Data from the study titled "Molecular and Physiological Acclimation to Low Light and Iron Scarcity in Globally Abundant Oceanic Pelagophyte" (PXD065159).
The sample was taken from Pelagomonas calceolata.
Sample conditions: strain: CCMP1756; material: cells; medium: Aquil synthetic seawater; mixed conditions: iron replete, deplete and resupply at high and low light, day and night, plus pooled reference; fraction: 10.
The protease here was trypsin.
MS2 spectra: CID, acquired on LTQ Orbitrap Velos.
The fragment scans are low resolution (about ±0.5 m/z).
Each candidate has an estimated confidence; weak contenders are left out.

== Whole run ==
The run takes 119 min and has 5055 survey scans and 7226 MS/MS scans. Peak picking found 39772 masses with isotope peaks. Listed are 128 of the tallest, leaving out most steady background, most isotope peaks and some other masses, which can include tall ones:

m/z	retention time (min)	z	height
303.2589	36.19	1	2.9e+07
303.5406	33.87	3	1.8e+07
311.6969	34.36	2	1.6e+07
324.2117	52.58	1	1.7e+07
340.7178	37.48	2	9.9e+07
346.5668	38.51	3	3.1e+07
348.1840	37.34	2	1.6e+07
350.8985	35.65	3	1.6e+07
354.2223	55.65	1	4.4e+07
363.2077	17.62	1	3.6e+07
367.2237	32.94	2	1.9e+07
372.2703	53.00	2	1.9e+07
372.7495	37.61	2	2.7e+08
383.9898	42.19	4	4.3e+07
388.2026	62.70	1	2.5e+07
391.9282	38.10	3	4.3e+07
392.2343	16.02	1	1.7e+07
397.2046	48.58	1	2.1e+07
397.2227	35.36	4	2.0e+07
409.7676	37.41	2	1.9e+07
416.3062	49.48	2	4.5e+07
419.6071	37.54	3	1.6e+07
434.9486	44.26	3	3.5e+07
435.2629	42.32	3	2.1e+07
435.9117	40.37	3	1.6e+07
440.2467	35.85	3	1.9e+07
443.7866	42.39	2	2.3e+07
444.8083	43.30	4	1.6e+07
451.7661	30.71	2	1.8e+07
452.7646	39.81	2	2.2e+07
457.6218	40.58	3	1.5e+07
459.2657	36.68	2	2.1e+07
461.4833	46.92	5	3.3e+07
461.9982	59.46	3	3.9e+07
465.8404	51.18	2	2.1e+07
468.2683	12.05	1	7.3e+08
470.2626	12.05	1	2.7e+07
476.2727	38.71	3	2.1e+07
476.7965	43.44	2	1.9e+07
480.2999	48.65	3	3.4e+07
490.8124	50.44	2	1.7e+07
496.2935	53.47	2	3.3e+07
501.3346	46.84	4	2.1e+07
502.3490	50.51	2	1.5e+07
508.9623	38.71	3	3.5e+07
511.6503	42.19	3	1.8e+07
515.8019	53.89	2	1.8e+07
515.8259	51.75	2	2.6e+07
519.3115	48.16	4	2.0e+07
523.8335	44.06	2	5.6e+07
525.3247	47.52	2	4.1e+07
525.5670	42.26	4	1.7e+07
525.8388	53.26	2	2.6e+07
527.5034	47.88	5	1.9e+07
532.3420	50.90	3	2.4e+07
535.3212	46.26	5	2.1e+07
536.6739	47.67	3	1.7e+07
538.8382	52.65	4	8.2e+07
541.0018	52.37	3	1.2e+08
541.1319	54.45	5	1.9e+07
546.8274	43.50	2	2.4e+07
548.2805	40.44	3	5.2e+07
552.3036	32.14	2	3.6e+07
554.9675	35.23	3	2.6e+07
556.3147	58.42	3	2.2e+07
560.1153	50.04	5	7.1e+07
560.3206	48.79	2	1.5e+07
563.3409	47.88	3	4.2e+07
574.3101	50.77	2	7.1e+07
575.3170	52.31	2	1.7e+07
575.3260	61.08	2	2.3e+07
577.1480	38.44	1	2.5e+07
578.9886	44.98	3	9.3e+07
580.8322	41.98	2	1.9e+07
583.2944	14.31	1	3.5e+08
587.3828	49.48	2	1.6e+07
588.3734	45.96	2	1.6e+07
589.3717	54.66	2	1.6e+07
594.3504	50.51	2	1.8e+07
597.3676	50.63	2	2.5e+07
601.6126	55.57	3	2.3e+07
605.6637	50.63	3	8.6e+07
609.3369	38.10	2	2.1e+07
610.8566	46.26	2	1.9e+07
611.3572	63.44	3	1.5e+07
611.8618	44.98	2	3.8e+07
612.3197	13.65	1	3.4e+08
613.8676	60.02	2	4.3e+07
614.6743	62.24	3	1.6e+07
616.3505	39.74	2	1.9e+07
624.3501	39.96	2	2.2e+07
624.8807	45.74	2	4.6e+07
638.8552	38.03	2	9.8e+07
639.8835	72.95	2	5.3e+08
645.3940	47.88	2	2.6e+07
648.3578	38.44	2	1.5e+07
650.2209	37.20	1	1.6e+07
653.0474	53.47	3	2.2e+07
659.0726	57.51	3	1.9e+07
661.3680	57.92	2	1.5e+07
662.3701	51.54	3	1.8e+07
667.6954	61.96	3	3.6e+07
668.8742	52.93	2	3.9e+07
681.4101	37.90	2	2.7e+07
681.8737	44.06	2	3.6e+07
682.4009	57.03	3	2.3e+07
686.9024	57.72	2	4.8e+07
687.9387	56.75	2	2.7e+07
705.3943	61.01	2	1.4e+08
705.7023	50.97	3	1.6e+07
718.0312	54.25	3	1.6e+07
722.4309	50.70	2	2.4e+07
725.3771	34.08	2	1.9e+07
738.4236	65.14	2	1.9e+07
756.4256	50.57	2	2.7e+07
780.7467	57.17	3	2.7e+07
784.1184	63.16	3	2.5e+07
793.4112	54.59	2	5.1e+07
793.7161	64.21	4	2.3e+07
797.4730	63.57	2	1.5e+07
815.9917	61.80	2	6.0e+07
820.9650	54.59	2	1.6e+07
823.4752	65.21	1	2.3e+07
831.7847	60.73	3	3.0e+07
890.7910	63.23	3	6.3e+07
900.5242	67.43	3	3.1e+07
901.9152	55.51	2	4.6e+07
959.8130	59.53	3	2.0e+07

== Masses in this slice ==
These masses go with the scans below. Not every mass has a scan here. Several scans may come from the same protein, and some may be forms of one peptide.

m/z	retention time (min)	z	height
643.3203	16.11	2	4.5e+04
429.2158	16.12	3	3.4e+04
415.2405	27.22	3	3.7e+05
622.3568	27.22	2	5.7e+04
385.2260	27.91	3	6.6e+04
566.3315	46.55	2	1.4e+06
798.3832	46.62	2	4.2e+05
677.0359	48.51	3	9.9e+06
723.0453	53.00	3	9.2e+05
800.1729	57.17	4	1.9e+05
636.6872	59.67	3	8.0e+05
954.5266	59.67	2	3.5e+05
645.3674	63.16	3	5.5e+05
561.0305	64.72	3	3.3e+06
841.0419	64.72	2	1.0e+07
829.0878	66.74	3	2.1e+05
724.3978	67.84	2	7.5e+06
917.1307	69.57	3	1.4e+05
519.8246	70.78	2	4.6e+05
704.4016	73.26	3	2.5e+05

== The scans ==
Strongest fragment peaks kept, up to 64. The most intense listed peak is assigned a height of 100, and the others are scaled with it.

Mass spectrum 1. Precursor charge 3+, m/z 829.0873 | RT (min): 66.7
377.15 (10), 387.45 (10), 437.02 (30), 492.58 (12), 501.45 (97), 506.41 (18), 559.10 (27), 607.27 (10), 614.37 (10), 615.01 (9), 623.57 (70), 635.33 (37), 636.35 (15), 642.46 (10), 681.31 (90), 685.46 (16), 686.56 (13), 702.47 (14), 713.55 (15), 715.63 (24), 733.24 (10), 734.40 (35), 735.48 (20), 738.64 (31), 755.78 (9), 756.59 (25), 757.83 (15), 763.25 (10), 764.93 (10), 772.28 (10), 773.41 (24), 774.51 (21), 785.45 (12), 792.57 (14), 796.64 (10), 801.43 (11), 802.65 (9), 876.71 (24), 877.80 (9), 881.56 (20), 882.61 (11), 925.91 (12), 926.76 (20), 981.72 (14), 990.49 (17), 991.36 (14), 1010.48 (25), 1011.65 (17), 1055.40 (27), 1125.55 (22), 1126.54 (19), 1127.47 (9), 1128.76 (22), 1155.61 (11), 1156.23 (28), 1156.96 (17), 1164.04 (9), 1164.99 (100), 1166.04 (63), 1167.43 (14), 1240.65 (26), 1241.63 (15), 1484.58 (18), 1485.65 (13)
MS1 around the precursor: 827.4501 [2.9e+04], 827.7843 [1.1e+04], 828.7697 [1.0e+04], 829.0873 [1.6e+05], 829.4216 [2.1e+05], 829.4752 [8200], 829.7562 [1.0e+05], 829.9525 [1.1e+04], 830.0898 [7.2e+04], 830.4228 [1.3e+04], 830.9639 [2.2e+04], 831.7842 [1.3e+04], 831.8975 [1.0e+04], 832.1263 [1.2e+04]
Interpretation: (tmt)-FEEVFEDDEDEVAGLK(tmt)R (high, 99%)
Protein: Anoctamin dimerisation domain-containing protein (PECAL_2P31510, A0A8J2SE39)
Labelled peaks:
ion	m/z
y4	702.47
y5	773.41
y5(2+)	387.45
y6(2+)	437.02
y7(2+)	501.45
y8(2+)	559.10
y9(2+)	623.57
y10(2+)	681.31
y11(2+)	738.64
y13(2+)	876.71
y14(2+)	925.91
y15(2+)	990.49
b1	377.15
b3	635.33
b4	734.40
b5	881.56
b6	1010.48
b7	1125.55
b8	1240.65
b10	1484.58
b16(2+)	1156.23
a3	607.27
b9(2+) or y4-NH3	685.46
b3 isotope	636.35
b4 isotope	735.48
b5 isotope	882.61
b6 isotope	1011.65
b7 isotope	1126.54
b8 isotope	1241.63
b10 isotope	1485.65

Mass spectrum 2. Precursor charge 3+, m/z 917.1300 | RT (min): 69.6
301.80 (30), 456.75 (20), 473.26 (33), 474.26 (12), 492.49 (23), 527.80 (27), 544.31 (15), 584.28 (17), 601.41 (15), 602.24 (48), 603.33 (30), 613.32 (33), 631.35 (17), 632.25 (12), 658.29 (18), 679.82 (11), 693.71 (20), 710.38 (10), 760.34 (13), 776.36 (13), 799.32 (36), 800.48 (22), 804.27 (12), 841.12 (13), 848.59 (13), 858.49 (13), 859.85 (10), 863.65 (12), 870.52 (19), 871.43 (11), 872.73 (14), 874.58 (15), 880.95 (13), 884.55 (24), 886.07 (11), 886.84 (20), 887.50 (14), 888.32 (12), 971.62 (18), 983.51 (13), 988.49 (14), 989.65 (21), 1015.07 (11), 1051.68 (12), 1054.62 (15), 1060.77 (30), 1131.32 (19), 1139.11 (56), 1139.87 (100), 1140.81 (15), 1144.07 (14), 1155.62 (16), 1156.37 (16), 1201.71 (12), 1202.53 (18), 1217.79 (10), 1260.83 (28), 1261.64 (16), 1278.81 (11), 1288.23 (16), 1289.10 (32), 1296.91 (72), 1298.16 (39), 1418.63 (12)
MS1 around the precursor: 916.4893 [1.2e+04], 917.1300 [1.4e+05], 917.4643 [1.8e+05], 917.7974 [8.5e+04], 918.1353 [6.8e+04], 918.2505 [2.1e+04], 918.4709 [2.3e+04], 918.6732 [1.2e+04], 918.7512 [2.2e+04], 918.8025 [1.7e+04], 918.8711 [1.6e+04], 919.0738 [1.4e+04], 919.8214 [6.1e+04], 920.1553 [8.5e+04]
Interpretation: (tmt)-AGDASPAIAAFLASC(cam)ETAVDAEARR (fairly high, 90%)
Protein: PPM-type phosphatase domain-containing protein (PECAL_2P32650, A0A8J2SP92)
Labelled peaks:
ion	m/z
y5	602.24
y5(2+)	301.80
y8	887.50
y9	988.49
y15(2+)	848.59
y22(2+)	1139.11
b3	473.26
b4	544.31
b5	631.35
b7	799.32
b9	983.51
b10	1054.62
b11	1201.71
b12(2+)	658.29
b13(2+)	693.71
b24(2+)	1288.23
y5-H2O	584.28
b6-H2O	710.38
y17(3+) or b5-H2O	613.32
b3 isotope	474.26
b7 isotope	800.48

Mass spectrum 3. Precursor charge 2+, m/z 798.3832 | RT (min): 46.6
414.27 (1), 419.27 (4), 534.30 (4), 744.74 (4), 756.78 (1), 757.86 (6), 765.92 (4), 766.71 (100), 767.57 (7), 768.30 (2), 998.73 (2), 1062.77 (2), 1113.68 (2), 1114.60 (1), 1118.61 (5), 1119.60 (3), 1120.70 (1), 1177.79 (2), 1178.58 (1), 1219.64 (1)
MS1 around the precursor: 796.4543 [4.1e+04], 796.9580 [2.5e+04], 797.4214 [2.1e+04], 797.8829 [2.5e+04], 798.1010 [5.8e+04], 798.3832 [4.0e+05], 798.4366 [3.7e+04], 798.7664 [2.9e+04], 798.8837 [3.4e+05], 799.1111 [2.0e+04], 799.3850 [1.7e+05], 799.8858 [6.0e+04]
Interpretation: (tmt)-M(ox)TPSPTSDDMLR (fairly high, 90%)
Protein: Plastid lipid-associated protein/fibrillin conserved domain-containing protein (PECAL_2P07800, A0A8J2SJN0)
Labelled peaks:
ion	m/z
y3	419.27
y4	534.30
y10	1118.61
y10 isotope	1119.60

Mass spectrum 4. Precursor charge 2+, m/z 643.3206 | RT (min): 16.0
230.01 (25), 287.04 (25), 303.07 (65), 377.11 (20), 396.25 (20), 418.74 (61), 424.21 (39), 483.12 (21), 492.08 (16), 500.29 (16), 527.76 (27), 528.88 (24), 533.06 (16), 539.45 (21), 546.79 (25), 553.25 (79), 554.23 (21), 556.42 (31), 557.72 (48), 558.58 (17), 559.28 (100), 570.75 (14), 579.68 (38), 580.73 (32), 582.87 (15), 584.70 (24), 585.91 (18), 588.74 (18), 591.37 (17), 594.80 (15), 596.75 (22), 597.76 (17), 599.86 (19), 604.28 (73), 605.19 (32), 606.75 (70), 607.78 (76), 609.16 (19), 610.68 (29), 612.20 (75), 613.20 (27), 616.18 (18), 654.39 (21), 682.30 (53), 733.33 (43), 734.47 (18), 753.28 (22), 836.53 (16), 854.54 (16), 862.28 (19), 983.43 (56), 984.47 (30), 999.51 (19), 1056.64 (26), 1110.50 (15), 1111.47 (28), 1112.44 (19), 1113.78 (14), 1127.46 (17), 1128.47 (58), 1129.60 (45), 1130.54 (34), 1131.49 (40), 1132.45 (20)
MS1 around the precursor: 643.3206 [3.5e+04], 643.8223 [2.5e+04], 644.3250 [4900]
Interpretation: (tmt)-GHEEATEAGR (high, 99%)
Protein: Phosphoglycerate mutase (PCAL00307_LOCUS13447, A0A7S3ZYP2)
Labelled peaks:
ion	m/z
y3	303.07
y6	604.28
y7	733.33
y8	862.28
y9	999.51
y9(2+)	500.29
b1	287.04
b2	424.21
b3	553.25
b4	682.30
b5	753.28
b7	983.43
b8(2+)	527.76
b9	1111.47
b9(2+)	556.42
a2	396.25
a4	654.39
b3 isotope	554.23
y6 isotope	605.19
y7 isotope	734.47
b7 isotope	984.47
b9 isotope	1112.44

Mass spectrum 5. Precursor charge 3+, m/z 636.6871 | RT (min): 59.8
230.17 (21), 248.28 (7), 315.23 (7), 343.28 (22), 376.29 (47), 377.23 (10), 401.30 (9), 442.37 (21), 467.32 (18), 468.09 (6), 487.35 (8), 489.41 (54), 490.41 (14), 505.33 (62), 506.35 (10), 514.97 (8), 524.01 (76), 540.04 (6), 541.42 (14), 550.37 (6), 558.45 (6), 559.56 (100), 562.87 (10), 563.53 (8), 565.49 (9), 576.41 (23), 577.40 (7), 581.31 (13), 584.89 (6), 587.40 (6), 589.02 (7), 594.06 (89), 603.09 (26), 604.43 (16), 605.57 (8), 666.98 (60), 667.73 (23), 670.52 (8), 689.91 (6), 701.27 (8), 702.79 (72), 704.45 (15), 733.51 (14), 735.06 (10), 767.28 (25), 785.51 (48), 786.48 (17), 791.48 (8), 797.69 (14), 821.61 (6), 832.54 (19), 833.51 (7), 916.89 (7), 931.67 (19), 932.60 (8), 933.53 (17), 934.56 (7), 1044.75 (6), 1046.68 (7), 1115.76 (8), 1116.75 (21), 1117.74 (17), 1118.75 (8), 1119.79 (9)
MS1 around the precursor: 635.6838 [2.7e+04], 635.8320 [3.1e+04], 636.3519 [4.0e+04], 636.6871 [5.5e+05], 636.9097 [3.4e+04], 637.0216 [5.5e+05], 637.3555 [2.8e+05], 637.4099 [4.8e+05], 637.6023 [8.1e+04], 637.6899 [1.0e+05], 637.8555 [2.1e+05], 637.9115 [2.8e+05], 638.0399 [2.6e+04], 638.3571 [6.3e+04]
Interpretation: (tmt)-FSPTGDVLASAGAEK(tmt) (high, 99%)
Protein: Anaphase-promoting complex subunit 4 WD40 domain-containing protein (PECAL_1P03310, A0A8J2WSP7)
Labelled peaks:
ion	m/z
y1	376.29
y2	505.33
y3	576.41
y5	704.45
y6	791.48
b7	933.53
b7(2+)	467.32
b8	1046.68
b8(2+)	524.01
b9(2+)	559.56
b10(2+)	603.09
b12(2+)	666.98
b13(2+)	702.79
y2-H2O	487.35
y3-H2O	558.45
b8-H2O(2+)	514.97
b9-H2O(2+)	550.37
b10-H2O(2+)	594.06
y2 isotope	506.35
y3 isotope	577.40
b7 isotope	934.56

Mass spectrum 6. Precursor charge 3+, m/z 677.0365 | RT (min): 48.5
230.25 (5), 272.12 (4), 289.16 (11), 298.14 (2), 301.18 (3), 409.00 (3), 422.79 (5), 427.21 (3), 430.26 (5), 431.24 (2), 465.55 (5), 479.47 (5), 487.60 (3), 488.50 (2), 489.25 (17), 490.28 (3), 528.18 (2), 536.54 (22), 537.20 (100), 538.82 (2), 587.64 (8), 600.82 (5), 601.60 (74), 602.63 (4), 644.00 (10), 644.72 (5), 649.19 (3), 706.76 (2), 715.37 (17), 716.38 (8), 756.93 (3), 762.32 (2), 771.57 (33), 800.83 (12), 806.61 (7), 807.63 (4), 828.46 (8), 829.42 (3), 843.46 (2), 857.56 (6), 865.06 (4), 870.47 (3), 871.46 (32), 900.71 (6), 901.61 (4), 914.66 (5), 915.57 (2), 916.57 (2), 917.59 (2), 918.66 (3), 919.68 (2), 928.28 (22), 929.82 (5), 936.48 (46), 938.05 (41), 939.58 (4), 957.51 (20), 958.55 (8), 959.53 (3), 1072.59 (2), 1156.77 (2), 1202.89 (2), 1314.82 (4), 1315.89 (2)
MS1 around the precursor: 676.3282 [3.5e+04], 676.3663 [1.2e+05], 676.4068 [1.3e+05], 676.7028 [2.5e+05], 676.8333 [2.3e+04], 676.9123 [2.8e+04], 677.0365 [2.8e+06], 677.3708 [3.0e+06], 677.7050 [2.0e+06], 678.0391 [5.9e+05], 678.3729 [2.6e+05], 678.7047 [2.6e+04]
Interpretation: (tmt)-AEGK(tmt)LDEIPEAENR (high, 99%)
Protein: Plastid light harvesting protein (PECAL_1P24180, A0A8J2S753)
Labelled peaks:
ion	m/z
y2	289.16
y4	489.25
y6	715.37
y7	828.46
y8	957.51
y12(2+)	800.83
y13(2+)	865.06
b1	301.18
b2	430.26
b4(2+)	422.79
b7(2+)	601.60
b8	1314.82
b11(2+)	806.61
b12(2+)	871.46
b13(2+)	928.28
y2-NH3	272.12
b5-H2O	939.58
y9(2+) or b6(2+)	536.54
b2 isotope	431.24
y4 isotope	490.28
y6 isotope	716.38
y7 isotope	829.42
y8 isotope	958.55
b8 isotope	1315.89

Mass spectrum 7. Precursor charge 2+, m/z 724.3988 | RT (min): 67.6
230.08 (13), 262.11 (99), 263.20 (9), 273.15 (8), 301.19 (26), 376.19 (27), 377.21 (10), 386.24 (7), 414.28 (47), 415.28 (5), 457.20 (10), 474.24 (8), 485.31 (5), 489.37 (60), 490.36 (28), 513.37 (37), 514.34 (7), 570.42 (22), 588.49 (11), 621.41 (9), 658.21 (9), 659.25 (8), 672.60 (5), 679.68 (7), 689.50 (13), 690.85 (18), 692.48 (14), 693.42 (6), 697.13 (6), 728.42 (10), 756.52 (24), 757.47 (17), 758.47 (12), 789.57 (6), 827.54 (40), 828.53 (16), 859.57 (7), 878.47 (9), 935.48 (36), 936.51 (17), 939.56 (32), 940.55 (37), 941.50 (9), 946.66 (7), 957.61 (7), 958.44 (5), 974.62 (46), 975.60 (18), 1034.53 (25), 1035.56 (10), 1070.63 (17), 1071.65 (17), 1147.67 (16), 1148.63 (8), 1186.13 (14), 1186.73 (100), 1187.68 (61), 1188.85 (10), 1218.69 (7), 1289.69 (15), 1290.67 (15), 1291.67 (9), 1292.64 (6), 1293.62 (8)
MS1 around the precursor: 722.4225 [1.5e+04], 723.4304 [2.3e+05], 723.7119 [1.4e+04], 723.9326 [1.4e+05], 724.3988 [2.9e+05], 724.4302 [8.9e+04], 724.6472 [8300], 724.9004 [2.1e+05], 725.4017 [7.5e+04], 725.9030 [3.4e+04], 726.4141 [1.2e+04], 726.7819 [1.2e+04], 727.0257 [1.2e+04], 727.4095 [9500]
Interpretation: (tmt)-ALVGWAFPDSR (high, 99%)
Protein: Plastid light harvesting protein (PECAL_1P24180, A0A8J2S753)
Labelled peaks:
ion	m/z
y2	262.11
y3	377.21
y4	474.24
y5	621.41
y6	692.48
y7	878.47
y8	935.48
y9	1034.53
y10	1147.67
b1	301.19
b2	414.28
b3	513.37
b4	570.42
b5	756.52
b6	827.54
b7	974.62
b8	1071.65
b9	1186.73
y4-NH3	457.20
b7-NH3	957.61
a1	273.15
a2	386.24
a3	485.31
a7	946.66
b2 isotope	415.28
b3 isotope	514.34
y6 isotope	693.42
b6 isotope	828.53
y8 isotope	936.51
b7-NH3 isotope	958.44
b7 isotope	975.60
y9 isotope	1035.56
y10 isotope	1148.63
b9 isotope	1187.68

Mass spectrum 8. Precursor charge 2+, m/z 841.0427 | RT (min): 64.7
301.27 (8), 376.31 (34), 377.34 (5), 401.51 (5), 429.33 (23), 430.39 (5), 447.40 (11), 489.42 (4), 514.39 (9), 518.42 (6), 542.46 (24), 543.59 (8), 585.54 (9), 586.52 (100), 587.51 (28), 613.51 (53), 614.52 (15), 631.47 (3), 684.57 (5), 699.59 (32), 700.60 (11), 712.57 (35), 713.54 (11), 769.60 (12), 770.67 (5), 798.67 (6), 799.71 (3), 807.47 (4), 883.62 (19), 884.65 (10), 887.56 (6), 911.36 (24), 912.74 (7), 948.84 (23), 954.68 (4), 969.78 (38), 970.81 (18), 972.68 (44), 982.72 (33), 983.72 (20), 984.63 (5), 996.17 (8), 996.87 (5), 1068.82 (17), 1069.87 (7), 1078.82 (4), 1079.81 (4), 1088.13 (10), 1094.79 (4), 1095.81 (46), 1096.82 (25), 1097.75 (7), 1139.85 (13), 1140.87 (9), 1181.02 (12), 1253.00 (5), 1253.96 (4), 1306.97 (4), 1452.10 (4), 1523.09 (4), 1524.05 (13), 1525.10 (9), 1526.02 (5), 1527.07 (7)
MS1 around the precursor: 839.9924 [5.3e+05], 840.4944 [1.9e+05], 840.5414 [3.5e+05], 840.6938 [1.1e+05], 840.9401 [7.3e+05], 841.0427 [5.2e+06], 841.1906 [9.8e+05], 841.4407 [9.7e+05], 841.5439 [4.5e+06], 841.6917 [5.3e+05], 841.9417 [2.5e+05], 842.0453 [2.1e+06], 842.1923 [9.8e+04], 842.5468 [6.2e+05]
Interpretation: (tmt)-AQLAVGNVLPLK(tmt) (high, 99%)
Protein: Ribosomal protein L2 C-terminal domain-containing protein (PECAL_5P27600, A0A8J2T131)
Labelled peaks:
ion	m/z
y1	376.31
y2	489.42
y3	586.52
y4	699.59
y5	798.67
y6	912.74
y7	969.78
y8	1068.82
y9	1139.85
y10	1253.00
b1	301.27
b2	429.33
b3	542.46
b4	613.51
b5	712.57
b6	769.60
b7	883.62
b8	982.72
b9	1095.81
b9-NH3	1078.82
a2	401.51
a3	514.39
a4	585.54
a5	684.57
a8	954.68
y1 isotope	377.34
b2 isotope	430.39
b3 isotope	543.59
y3 isotope	587.51
b4 isotope	614.52
y4 isotope	700.60
b5 isotope	713.54
b6 isotope	770.67
y5 isotope	799.71
b7 isotope	884.65
y7 isotope	970.81
b8 isotope	983.72
y8 isotope	1069.87
b9-NH3 isotope	1079.81
b9 isotope	1096.82
y9 isotope	1140.87
y10 isotope	1253.96

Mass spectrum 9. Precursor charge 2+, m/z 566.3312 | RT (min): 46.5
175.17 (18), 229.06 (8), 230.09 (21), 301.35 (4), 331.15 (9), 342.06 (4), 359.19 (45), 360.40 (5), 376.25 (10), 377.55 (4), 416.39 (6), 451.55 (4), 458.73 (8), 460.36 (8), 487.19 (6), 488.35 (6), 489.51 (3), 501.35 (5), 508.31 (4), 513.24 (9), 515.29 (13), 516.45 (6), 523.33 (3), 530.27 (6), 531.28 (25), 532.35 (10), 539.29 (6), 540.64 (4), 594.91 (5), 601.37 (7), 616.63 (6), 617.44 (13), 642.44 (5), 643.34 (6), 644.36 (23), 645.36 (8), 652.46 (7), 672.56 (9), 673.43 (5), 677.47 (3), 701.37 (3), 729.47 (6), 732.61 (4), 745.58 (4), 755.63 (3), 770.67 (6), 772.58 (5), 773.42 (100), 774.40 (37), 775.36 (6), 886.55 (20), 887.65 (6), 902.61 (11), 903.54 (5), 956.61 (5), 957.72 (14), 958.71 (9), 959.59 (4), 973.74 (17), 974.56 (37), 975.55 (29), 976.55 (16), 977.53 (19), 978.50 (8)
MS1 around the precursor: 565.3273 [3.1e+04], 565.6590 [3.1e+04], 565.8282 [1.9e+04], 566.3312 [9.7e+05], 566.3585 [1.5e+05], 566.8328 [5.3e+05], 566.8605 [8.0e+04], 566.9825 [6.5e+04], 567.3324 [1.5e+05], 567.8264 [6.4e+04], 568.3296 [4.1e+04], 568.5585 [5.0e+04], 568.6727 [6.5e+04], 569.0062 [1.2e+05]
Interpretation: (tmt)-ETAIEIAR (high, 99%)
Protein: Phospholipid-transporting ATPase (PECAL_5P22250, A0A8J2T0X8)
Labelled peaks:
ion	m/z
y1	175.17
y5	601.37
y6	672.56
y7	773.42
b2	460.36
b3	531.28
b4	644.36
b6	886.55
y2-NH3	229.06
b3-H2O	513.24
a1	331.15
y3 or b1	359.19
b3 isotope	532.35
b4 isotope	645.36
y7 isotope	774.40
b6 isotope	887.65

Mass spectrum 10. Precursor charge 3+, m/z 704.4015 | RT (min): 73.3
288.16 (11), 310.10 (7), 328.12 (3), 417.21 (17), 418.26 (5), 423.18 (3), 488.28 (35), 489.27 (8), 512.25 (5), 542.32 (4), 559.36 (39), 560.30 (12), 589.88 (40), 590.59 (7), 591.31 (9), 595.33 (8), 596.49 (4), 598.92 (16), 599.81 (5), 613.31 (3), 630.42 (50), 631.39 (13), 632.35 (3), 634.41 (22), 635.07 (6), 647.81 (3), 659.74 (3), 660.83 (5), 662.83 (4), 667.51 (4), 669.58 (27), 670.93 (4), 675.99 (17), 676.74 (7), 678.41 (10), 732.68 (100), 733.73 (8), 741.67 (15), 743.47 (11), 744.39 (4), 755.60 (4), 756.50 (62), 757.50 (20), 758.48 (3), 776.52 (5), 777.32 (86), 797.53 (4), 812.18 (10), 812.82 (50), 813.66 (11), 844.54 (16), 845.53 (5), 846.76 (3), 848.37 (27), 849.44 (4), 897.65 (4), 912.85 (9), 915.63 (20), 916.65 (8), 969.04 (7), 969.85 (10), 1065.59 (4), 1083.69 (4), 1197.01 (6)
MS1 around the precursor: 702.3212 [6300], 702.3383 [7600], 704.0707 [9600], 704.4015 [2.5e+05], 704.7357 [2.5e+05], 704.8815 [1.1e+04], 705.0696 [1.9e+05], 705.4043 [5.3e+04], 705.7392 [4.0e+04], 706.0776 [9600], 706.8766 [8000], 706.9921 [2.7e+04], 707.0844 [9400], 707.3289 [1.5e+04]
Interpretation: (tmt)-LQEGVPETIATLAAAEIR (high, 99%)
Protein: Phospholipid-transporting ATPase (PECAL_5P22250, A0A8J2T0X8)
Labelled peaks:
ion	m/z
y2	288.16
y3	417.21
y4	488.28
y5	559.36
y6	630.42
y7	743.47
y8	844.54
y9	915.63
y13(2+)	678.41
b8	1083.69
b9(2+)	598.92
b10(2+)	634.41
b12(2+)	741.67
b13(2+)	777.32
b14(2+)	812.82
b15(2+)	848.37
b16(2+)	912.85
b17(2+)	969.04
y13-H2O(2+)	669.58
b8-H2O	1065.59
b9-H2O(2+)	589.88
b11-H2O(2+)	675.99
b12-H2O(2+)	732.68
b5 or y15(2+)	756.50
y3 isotope	418.26
y4 isotope	489.27
y5 isotope	560.30
y6 isotope	631.39
y7 isotope	744.39
y8 isotope	845.53
y9 isotope	916.65

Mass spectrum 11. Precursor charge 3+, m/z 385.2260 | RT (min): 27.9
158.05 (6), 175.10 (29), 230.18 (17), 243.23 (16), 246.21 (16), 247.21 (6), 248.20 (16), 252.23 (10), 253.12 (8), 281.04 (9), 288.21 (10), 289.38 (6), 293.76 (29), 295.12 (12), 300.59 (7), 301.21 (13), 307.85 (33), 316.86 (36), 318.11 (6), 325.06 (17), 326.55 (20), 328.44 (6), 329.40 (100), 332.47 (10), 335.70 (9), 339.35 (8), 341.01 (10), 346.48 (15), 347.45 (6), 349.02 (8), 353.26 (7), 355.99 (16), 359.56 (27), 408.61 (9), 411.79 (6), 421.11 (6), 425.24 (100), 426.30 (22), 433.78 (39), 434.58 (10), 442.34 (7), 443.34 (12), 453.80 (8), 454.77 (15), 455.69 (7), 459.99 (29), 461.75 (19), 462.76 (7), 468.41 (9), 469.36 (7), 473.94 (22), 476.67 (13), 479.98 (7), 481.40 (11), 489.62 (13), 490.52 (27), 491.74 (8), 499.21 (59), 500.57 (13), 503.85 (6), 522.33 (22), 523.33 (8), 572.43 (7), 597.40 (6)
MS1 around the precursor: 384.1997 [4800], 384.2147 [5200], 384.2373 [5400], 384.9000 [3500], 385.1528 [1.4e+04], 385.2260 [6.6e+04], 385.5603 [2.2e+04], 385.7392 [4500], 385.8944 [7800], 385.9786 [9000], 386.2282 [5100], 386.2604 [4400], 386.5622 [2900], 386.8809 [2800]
Interpretation: (tmt)-VREDHIR (high, 98%)
Protein: Uncharacterized protein (PECAL_5P17850, A0A8J2SZP4)
Labelled peaks:
ion	m/z
y1	175.10
y2	288.21
y3	425.24
b1	329.40
b2(2+)	243.23
b3(2+)	307.85
b5(2+)	433.78
b6(2+)	490.52
y1-NH3	158.05
b3-NH3	597.40
a1	301.21
y3 isotope	426.30

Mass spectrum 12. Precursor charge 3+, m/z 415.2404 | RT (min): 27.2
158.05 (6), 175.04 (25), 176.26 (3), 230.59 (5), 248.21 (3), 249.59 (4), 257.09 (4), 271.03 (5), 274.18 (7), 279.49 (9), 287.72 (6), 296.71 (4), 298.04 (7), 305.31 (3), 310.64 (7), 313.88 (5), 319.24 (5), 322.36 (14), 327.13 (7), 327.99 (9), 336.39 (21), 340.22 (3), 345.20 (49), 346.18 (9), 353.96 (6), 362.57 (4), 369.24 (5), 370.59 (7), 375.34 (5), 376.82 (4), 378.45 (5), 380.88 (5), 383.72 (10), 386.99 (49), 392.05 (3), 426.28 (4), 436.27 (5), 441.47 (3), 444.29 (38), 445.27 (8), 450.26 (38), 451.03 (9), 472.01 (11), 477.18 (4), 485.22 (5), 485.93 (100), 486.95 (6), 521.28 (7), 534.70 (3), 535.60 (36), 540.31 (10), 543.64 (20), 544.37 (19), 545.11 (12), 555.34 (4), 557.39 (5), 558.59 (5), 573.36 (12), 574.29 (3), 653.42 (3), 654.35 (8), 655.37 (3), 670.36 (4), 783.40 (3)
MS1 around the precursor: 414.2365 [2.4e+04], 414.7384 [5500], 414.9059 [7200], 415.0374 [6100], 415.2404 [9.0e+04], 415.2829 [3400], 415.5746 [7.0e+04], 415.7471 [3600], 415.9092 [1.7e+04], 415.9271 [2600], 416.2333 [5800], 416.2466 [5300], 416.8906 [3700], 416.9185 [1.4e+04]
Interpretation: (tmt)-RGNNEVAVR (high, 99%)
Protein: Anaphase-promoting complex subunit 4 WD40 domain-containing protein (PECAL_1P03310, A0A8J2WSP7)
Labelled peaks:
ion	m/z
y1	175.04
y2	274.18
y3	345.20
y4	444.29
y5	573.36
b3	557.39
b3(2+)	279.49
b4(2+)	336.39
b6(2+)	450.26
b7(2+)	485.93
b8(2+)	535.60
y1-NH3	158.05
b3-NH3	540.31
b4-NH3	654.35
y4 isotope	445.27
y5 isotope	574.29
b4-NH3 isotope	655.37

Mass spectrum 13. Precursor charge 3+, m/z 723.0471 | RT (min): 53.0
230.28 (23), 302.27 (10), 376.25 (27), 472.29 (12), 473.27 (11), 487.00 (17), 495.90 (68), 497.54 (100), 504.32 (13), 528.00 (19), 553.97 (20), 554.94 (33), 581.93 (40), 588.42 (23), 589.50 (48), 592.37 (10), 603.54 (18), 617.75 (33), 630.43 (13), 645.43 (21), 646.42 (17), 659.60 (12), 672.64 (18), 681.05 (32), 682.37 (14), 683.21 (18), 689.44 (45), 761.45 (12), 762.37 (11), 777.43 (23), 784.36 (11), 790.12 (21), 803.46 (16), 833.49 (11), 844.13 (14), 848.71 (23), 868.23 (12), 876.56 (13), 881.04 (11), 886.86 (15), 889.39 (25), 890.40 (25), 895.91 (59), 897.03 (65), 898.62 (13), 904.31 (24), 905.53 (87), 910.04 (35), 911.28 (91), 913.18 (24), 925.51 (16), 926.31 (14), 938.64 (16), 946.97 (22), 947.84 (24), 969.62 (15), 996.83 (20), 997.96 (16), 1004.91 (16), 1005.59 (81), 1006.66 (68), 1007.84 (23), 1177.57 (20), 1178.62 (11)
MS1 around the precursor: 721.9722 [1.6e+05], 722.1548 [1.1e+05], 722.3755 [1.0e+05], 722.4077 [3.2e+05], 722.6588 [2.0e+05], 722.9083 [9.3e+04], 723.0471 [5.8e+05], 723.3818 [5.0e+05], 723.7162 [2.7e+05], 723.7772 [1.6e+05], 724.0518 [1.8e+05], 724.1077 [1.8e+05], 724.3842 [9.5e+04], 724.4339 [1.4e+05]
Interpretation: (tmt)-LEASFVEGDEEEK(tmt)AR (high, 99%)
Protein: WW domain-containing protein (PECAL_1P09840, A0A8J2WRQ1)
Labelled peaks:
ion	m/z
y3	603.54
y3(2+)	302.27
y6(2+)	495.90
y8(2+)	581.93
y13(2+)	848.71
y14(2+)	913.18
b2	472.29
b4	630.43
b5	777.43
b6	876.56
b7	1005.59
b9	1177.57
b9(2+)	589.50
b9 isotope	1178.62

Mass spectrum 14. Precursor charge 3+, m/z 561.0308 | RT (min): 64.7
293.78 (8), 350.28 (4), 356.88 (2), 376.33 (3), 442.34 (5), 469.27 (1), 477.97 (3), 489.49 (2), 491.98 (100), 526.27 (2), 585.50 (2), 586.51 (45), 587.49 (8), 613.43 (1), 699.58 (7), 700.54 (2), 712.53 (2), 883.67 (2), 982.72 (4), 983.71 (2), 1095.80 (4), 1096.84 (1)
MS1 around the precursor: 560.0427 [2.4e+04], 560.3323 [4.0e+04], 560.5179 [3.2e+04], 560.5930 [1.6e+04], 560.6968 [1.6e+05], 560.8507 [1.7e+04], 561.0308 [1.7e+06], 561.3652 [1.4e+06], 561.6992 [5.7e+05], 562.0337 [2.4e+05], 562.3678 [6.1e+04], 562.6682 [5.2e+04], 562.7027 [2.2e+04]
The same neutral mass as scan 8, in a different charge state and at about the same time. Recurring here: scan 8's b5, b7, b8, b9, y1, y2, y3 and y4.
Interpretation: (tmt)-AQLAVGNVLPLK(tmt) (high, 99%)
Protein: Ribosomal protein L2 C-terminal domain-containing protein (PECAL_5P27600, A0A8J2T131)
Labelled peaks:
ion	m/z
y1	376.33
y2	489.49
y3	586.51
y3(2+)	293.78
y4	699.58
y4(2+)	350.28
b4	613.43
b5	712.53
b5(2+)	356.88
b7	883.67
b7(2+)	442.34
b8	982.72
b8(2+)	491.98
b9	1095.80
a4	585.50
y3 isotope	587.49
y4 isotope	700.54
b8 isotope	983.71
b9 isotope	1096.84

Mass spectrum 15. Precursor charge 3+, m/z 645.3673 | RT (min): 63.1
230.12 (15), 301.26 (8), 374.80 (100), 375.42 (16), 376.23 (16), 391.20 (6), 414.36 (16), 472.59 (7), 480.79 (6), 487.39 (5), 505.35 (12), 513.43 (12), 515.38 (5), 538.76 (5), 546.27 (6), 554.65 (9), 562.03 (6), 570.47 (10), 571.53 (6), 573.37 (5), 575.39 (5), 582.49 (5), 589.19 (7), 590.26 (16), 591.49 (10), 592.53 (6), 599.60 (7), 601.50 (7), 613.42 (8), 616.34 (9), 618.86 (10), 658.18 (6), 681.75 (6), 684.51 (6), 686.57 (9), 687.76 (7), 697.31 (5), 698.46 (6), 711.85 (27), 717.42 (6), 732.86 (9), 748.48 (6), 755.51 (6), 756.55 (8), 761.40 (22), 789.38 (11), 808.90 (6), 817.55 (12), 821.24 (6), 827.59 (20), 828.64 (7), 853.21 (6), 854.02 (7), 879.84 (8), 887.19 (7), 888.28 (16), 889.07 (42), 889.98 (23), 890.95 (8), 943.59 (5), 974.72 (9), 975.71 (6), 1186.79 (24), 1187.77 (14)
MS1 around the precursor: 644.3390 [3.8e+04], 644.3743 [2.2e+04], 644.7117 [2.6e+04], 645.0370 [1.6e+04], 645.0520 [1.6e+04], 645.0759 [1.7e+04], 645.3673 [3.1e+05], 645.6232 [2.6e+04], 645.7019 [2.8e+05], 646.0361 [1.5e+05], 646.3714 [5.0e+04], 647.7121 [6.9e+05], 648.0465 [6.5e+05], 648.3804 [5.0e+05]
Compared with scan 7, the neutral mass is about 486.30 Da heavier. Shared peaks include scan 7's b1, b2, b3, b4, b5, b6, b7 and b9. Moved by the same mass: that scan's y2 to 748.48 (y4 here).
Interpretation: (tmt)-ALVGWAFPDSREK(tmt) (high, 99%)
Protein: Plastid light harvesting protein (PECAL_1P24180, A0A8J2S753)
Labelled peaks:
ion	m/z
y2	505.35
y4	748.48
y4(2+)	374.80
y6(2+)	480.79
y7(2+)	554.65
y8(2+)	590.26
y10(2+)	711.85
y11(2+)	761.40
y12(2+)	817.55
b1	301.26
b2	414.36
b3	513.43
b4	570.47
b5	756.55
b6	827.59
b7	974.72
b9	1186.79
y2-H2O	487.39
y6-NH3	943.59
b6 isotope	828.64
b7 isotope	975.71
b9 isotope	1187.77

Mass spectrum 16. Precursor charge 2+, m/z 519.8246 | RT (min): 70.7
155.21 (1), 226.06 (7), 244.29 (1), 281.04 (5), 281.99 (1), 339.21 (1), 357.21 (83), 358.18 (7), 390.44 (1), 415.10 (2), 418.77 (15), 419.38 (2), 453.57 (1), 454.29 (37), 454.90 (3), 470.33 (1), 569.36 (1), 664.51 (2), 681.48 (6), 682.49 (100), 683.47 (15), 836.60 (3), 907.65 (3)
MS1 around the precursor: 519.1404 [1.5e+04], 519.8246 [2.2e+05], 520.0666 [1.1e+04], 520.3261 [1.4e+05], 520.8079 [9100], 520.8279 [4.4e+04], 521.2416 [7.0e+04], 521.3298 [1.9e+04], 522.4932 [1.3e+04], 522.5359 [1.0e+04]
Interpretation: (tmt)-IPEIPGAL (fairly high, 85%) / something unlisted (very low, 15%)
Protein: Plastid lipid-associated protein/fibrillin conserved domain-containing protein (PECAL_2P07800, A0A8J2SJN0)
Labelled peaks:
ion	m/z
y4	357.21
b3	569.36
b4	682.49
b6	836.60
b7	907.65
b4-H2O	664.51
y4 isotope	358.18
b4 isotope	683.47

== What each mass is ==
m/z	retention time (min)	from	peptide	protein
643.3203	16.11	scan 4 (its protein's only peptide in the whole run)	(tmt)-GHEEATEAGR	Phosphoglycerate mutase (A0A7S3ZYP2) (rests on one peptide)
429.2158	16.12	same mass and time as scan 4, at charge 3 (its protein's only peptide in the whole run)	(tmt)-GHEEATEAGR	Phosphoglycerate mutase (A0A7S3ZYP2) (rests on one peptide)
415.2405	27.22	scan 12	(tmt)-RGNNEVAVR	Anaphase-promoting complex subunit 4 WD40 domain-containing protein (A0A8J2WSP7)
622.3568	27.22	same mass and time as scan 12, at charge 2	(tmt)-RGNNEVAVR	Anaphase-promoting complex subunit 4 WD40 domain-containing protein (A0A8J2WSP7)
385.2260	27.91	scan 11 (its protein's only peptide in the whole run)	(tmt)-VREDHIR	Uncharacterized protein (A0A8J2SZP4) (rests on one peptide)
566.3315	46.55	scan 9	(tmt)-ETAIEIAR	Phospholipid-transporting ATPase (A0A8J2T0X8)
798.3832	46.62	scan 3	(tmt)-M(ox)TPSPTSDDMLR	Plastid lipid-associated protein/fibrillin conserved domain-containing protein (A0A8J2SJN0)
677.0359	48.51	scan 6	(tmt)-AEGK(tmt)LDEIPEAENR	Plastid light harvesting protein (A0A8J2S753)
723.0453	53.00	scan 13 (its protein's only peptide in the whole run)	(tmt)-LEASFVEGDEEEK(tmt)AR	WW domain-containing protein (A0A8J2WRQ1) (rests on one peptide)
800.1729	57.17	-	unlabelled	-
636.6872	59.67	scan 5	(tmt)-FSPTGDVLASAGAEK(tmt)	Anaphase-promoting complex subunit 4 WD40 domain-containing protein (A0A8J2WSP7)
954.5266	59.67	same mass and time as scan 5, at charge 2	(tmt)-FSPTGDVLASAGAEK(tmt)	Anaphase-promoting complex subunit 4 WD40 domain-containing protein (A0A8J2WSP7)
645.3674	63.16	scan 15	(tmt)-ALVGWAFPDSREK(tmt)	Plastid light harvesting protein (A0A8J2S753)
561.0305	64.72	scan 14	(tmt)-AQLAVGNVLPLK(tmt)	Ribosomal protein L2 C-terminal domain-containing protein (A0A8J2T131)
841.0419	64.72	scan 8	(tmt)-AQLAVGNVLPLK(tmt)	Ribosomal protein L2 C-terminal domain-containing protein (A0A8J2T131)
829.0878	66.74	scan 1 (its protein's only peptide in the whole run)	(tmt)-FEEVFEDDEDEVAGLK(tmt)R	Anoctamin dimerisation domain-containing protein (A0A8J2SE39) (rests on one peptide)
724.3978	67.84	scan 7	(tmt)-ALVGWAFPDSR	Plastid light harvesting protein (A0A8J2S753)
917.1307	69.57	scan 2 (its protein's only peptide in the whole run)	(tmt)-AGDASPAIAAFLASC(cam)ETAVDAEARR	PPM-type phosphatase domain-containing protein (A0A8J2SP92) (rests on one peptide)
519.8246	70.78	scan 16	(tmt)-IPEIPGAL	Plastid lipid-associated protein/fibrillin conserved domain-containing protein (A0A8J2SJN0)
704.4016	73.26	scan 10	(tmt)-LQEGVPETIATLAAAEIR	Phospholipid-transporting ATPase (A0A8J2T0X8)

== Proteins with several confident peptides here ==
- Scans 3 and 16: 2 peptides of Plastid lipid-associated protein/fibrillin conserved domain-containing protein (PECAL_2P07800, A0A8J2SJN0). These scans cover residues 151-162 and 181-188 of its 188 residues.
- Scans 5 and 12: 2 peptides of Anaphase-promoting complex subunit 4 WD40 domain-containing protein (PECAL_1P03310, A0A8J2WSP7). These scans cover residues 11-19 and 69-83 of its 350 residues.
- Scans 6, 7 and 15: 3 peptides of Plastid light harvesting protein (PECAL_1P24180, A0A8J2S753). These scans cover residues 32-45 and 152-164 of its 315 residues.
- Scans 9 and 10: 2 peptides of Phospholipid-transporting ATPase (PECAL_5P22250, A0A8J2T0X8). These scans cover residues 728-745 and 755-762 of its 1278 residues.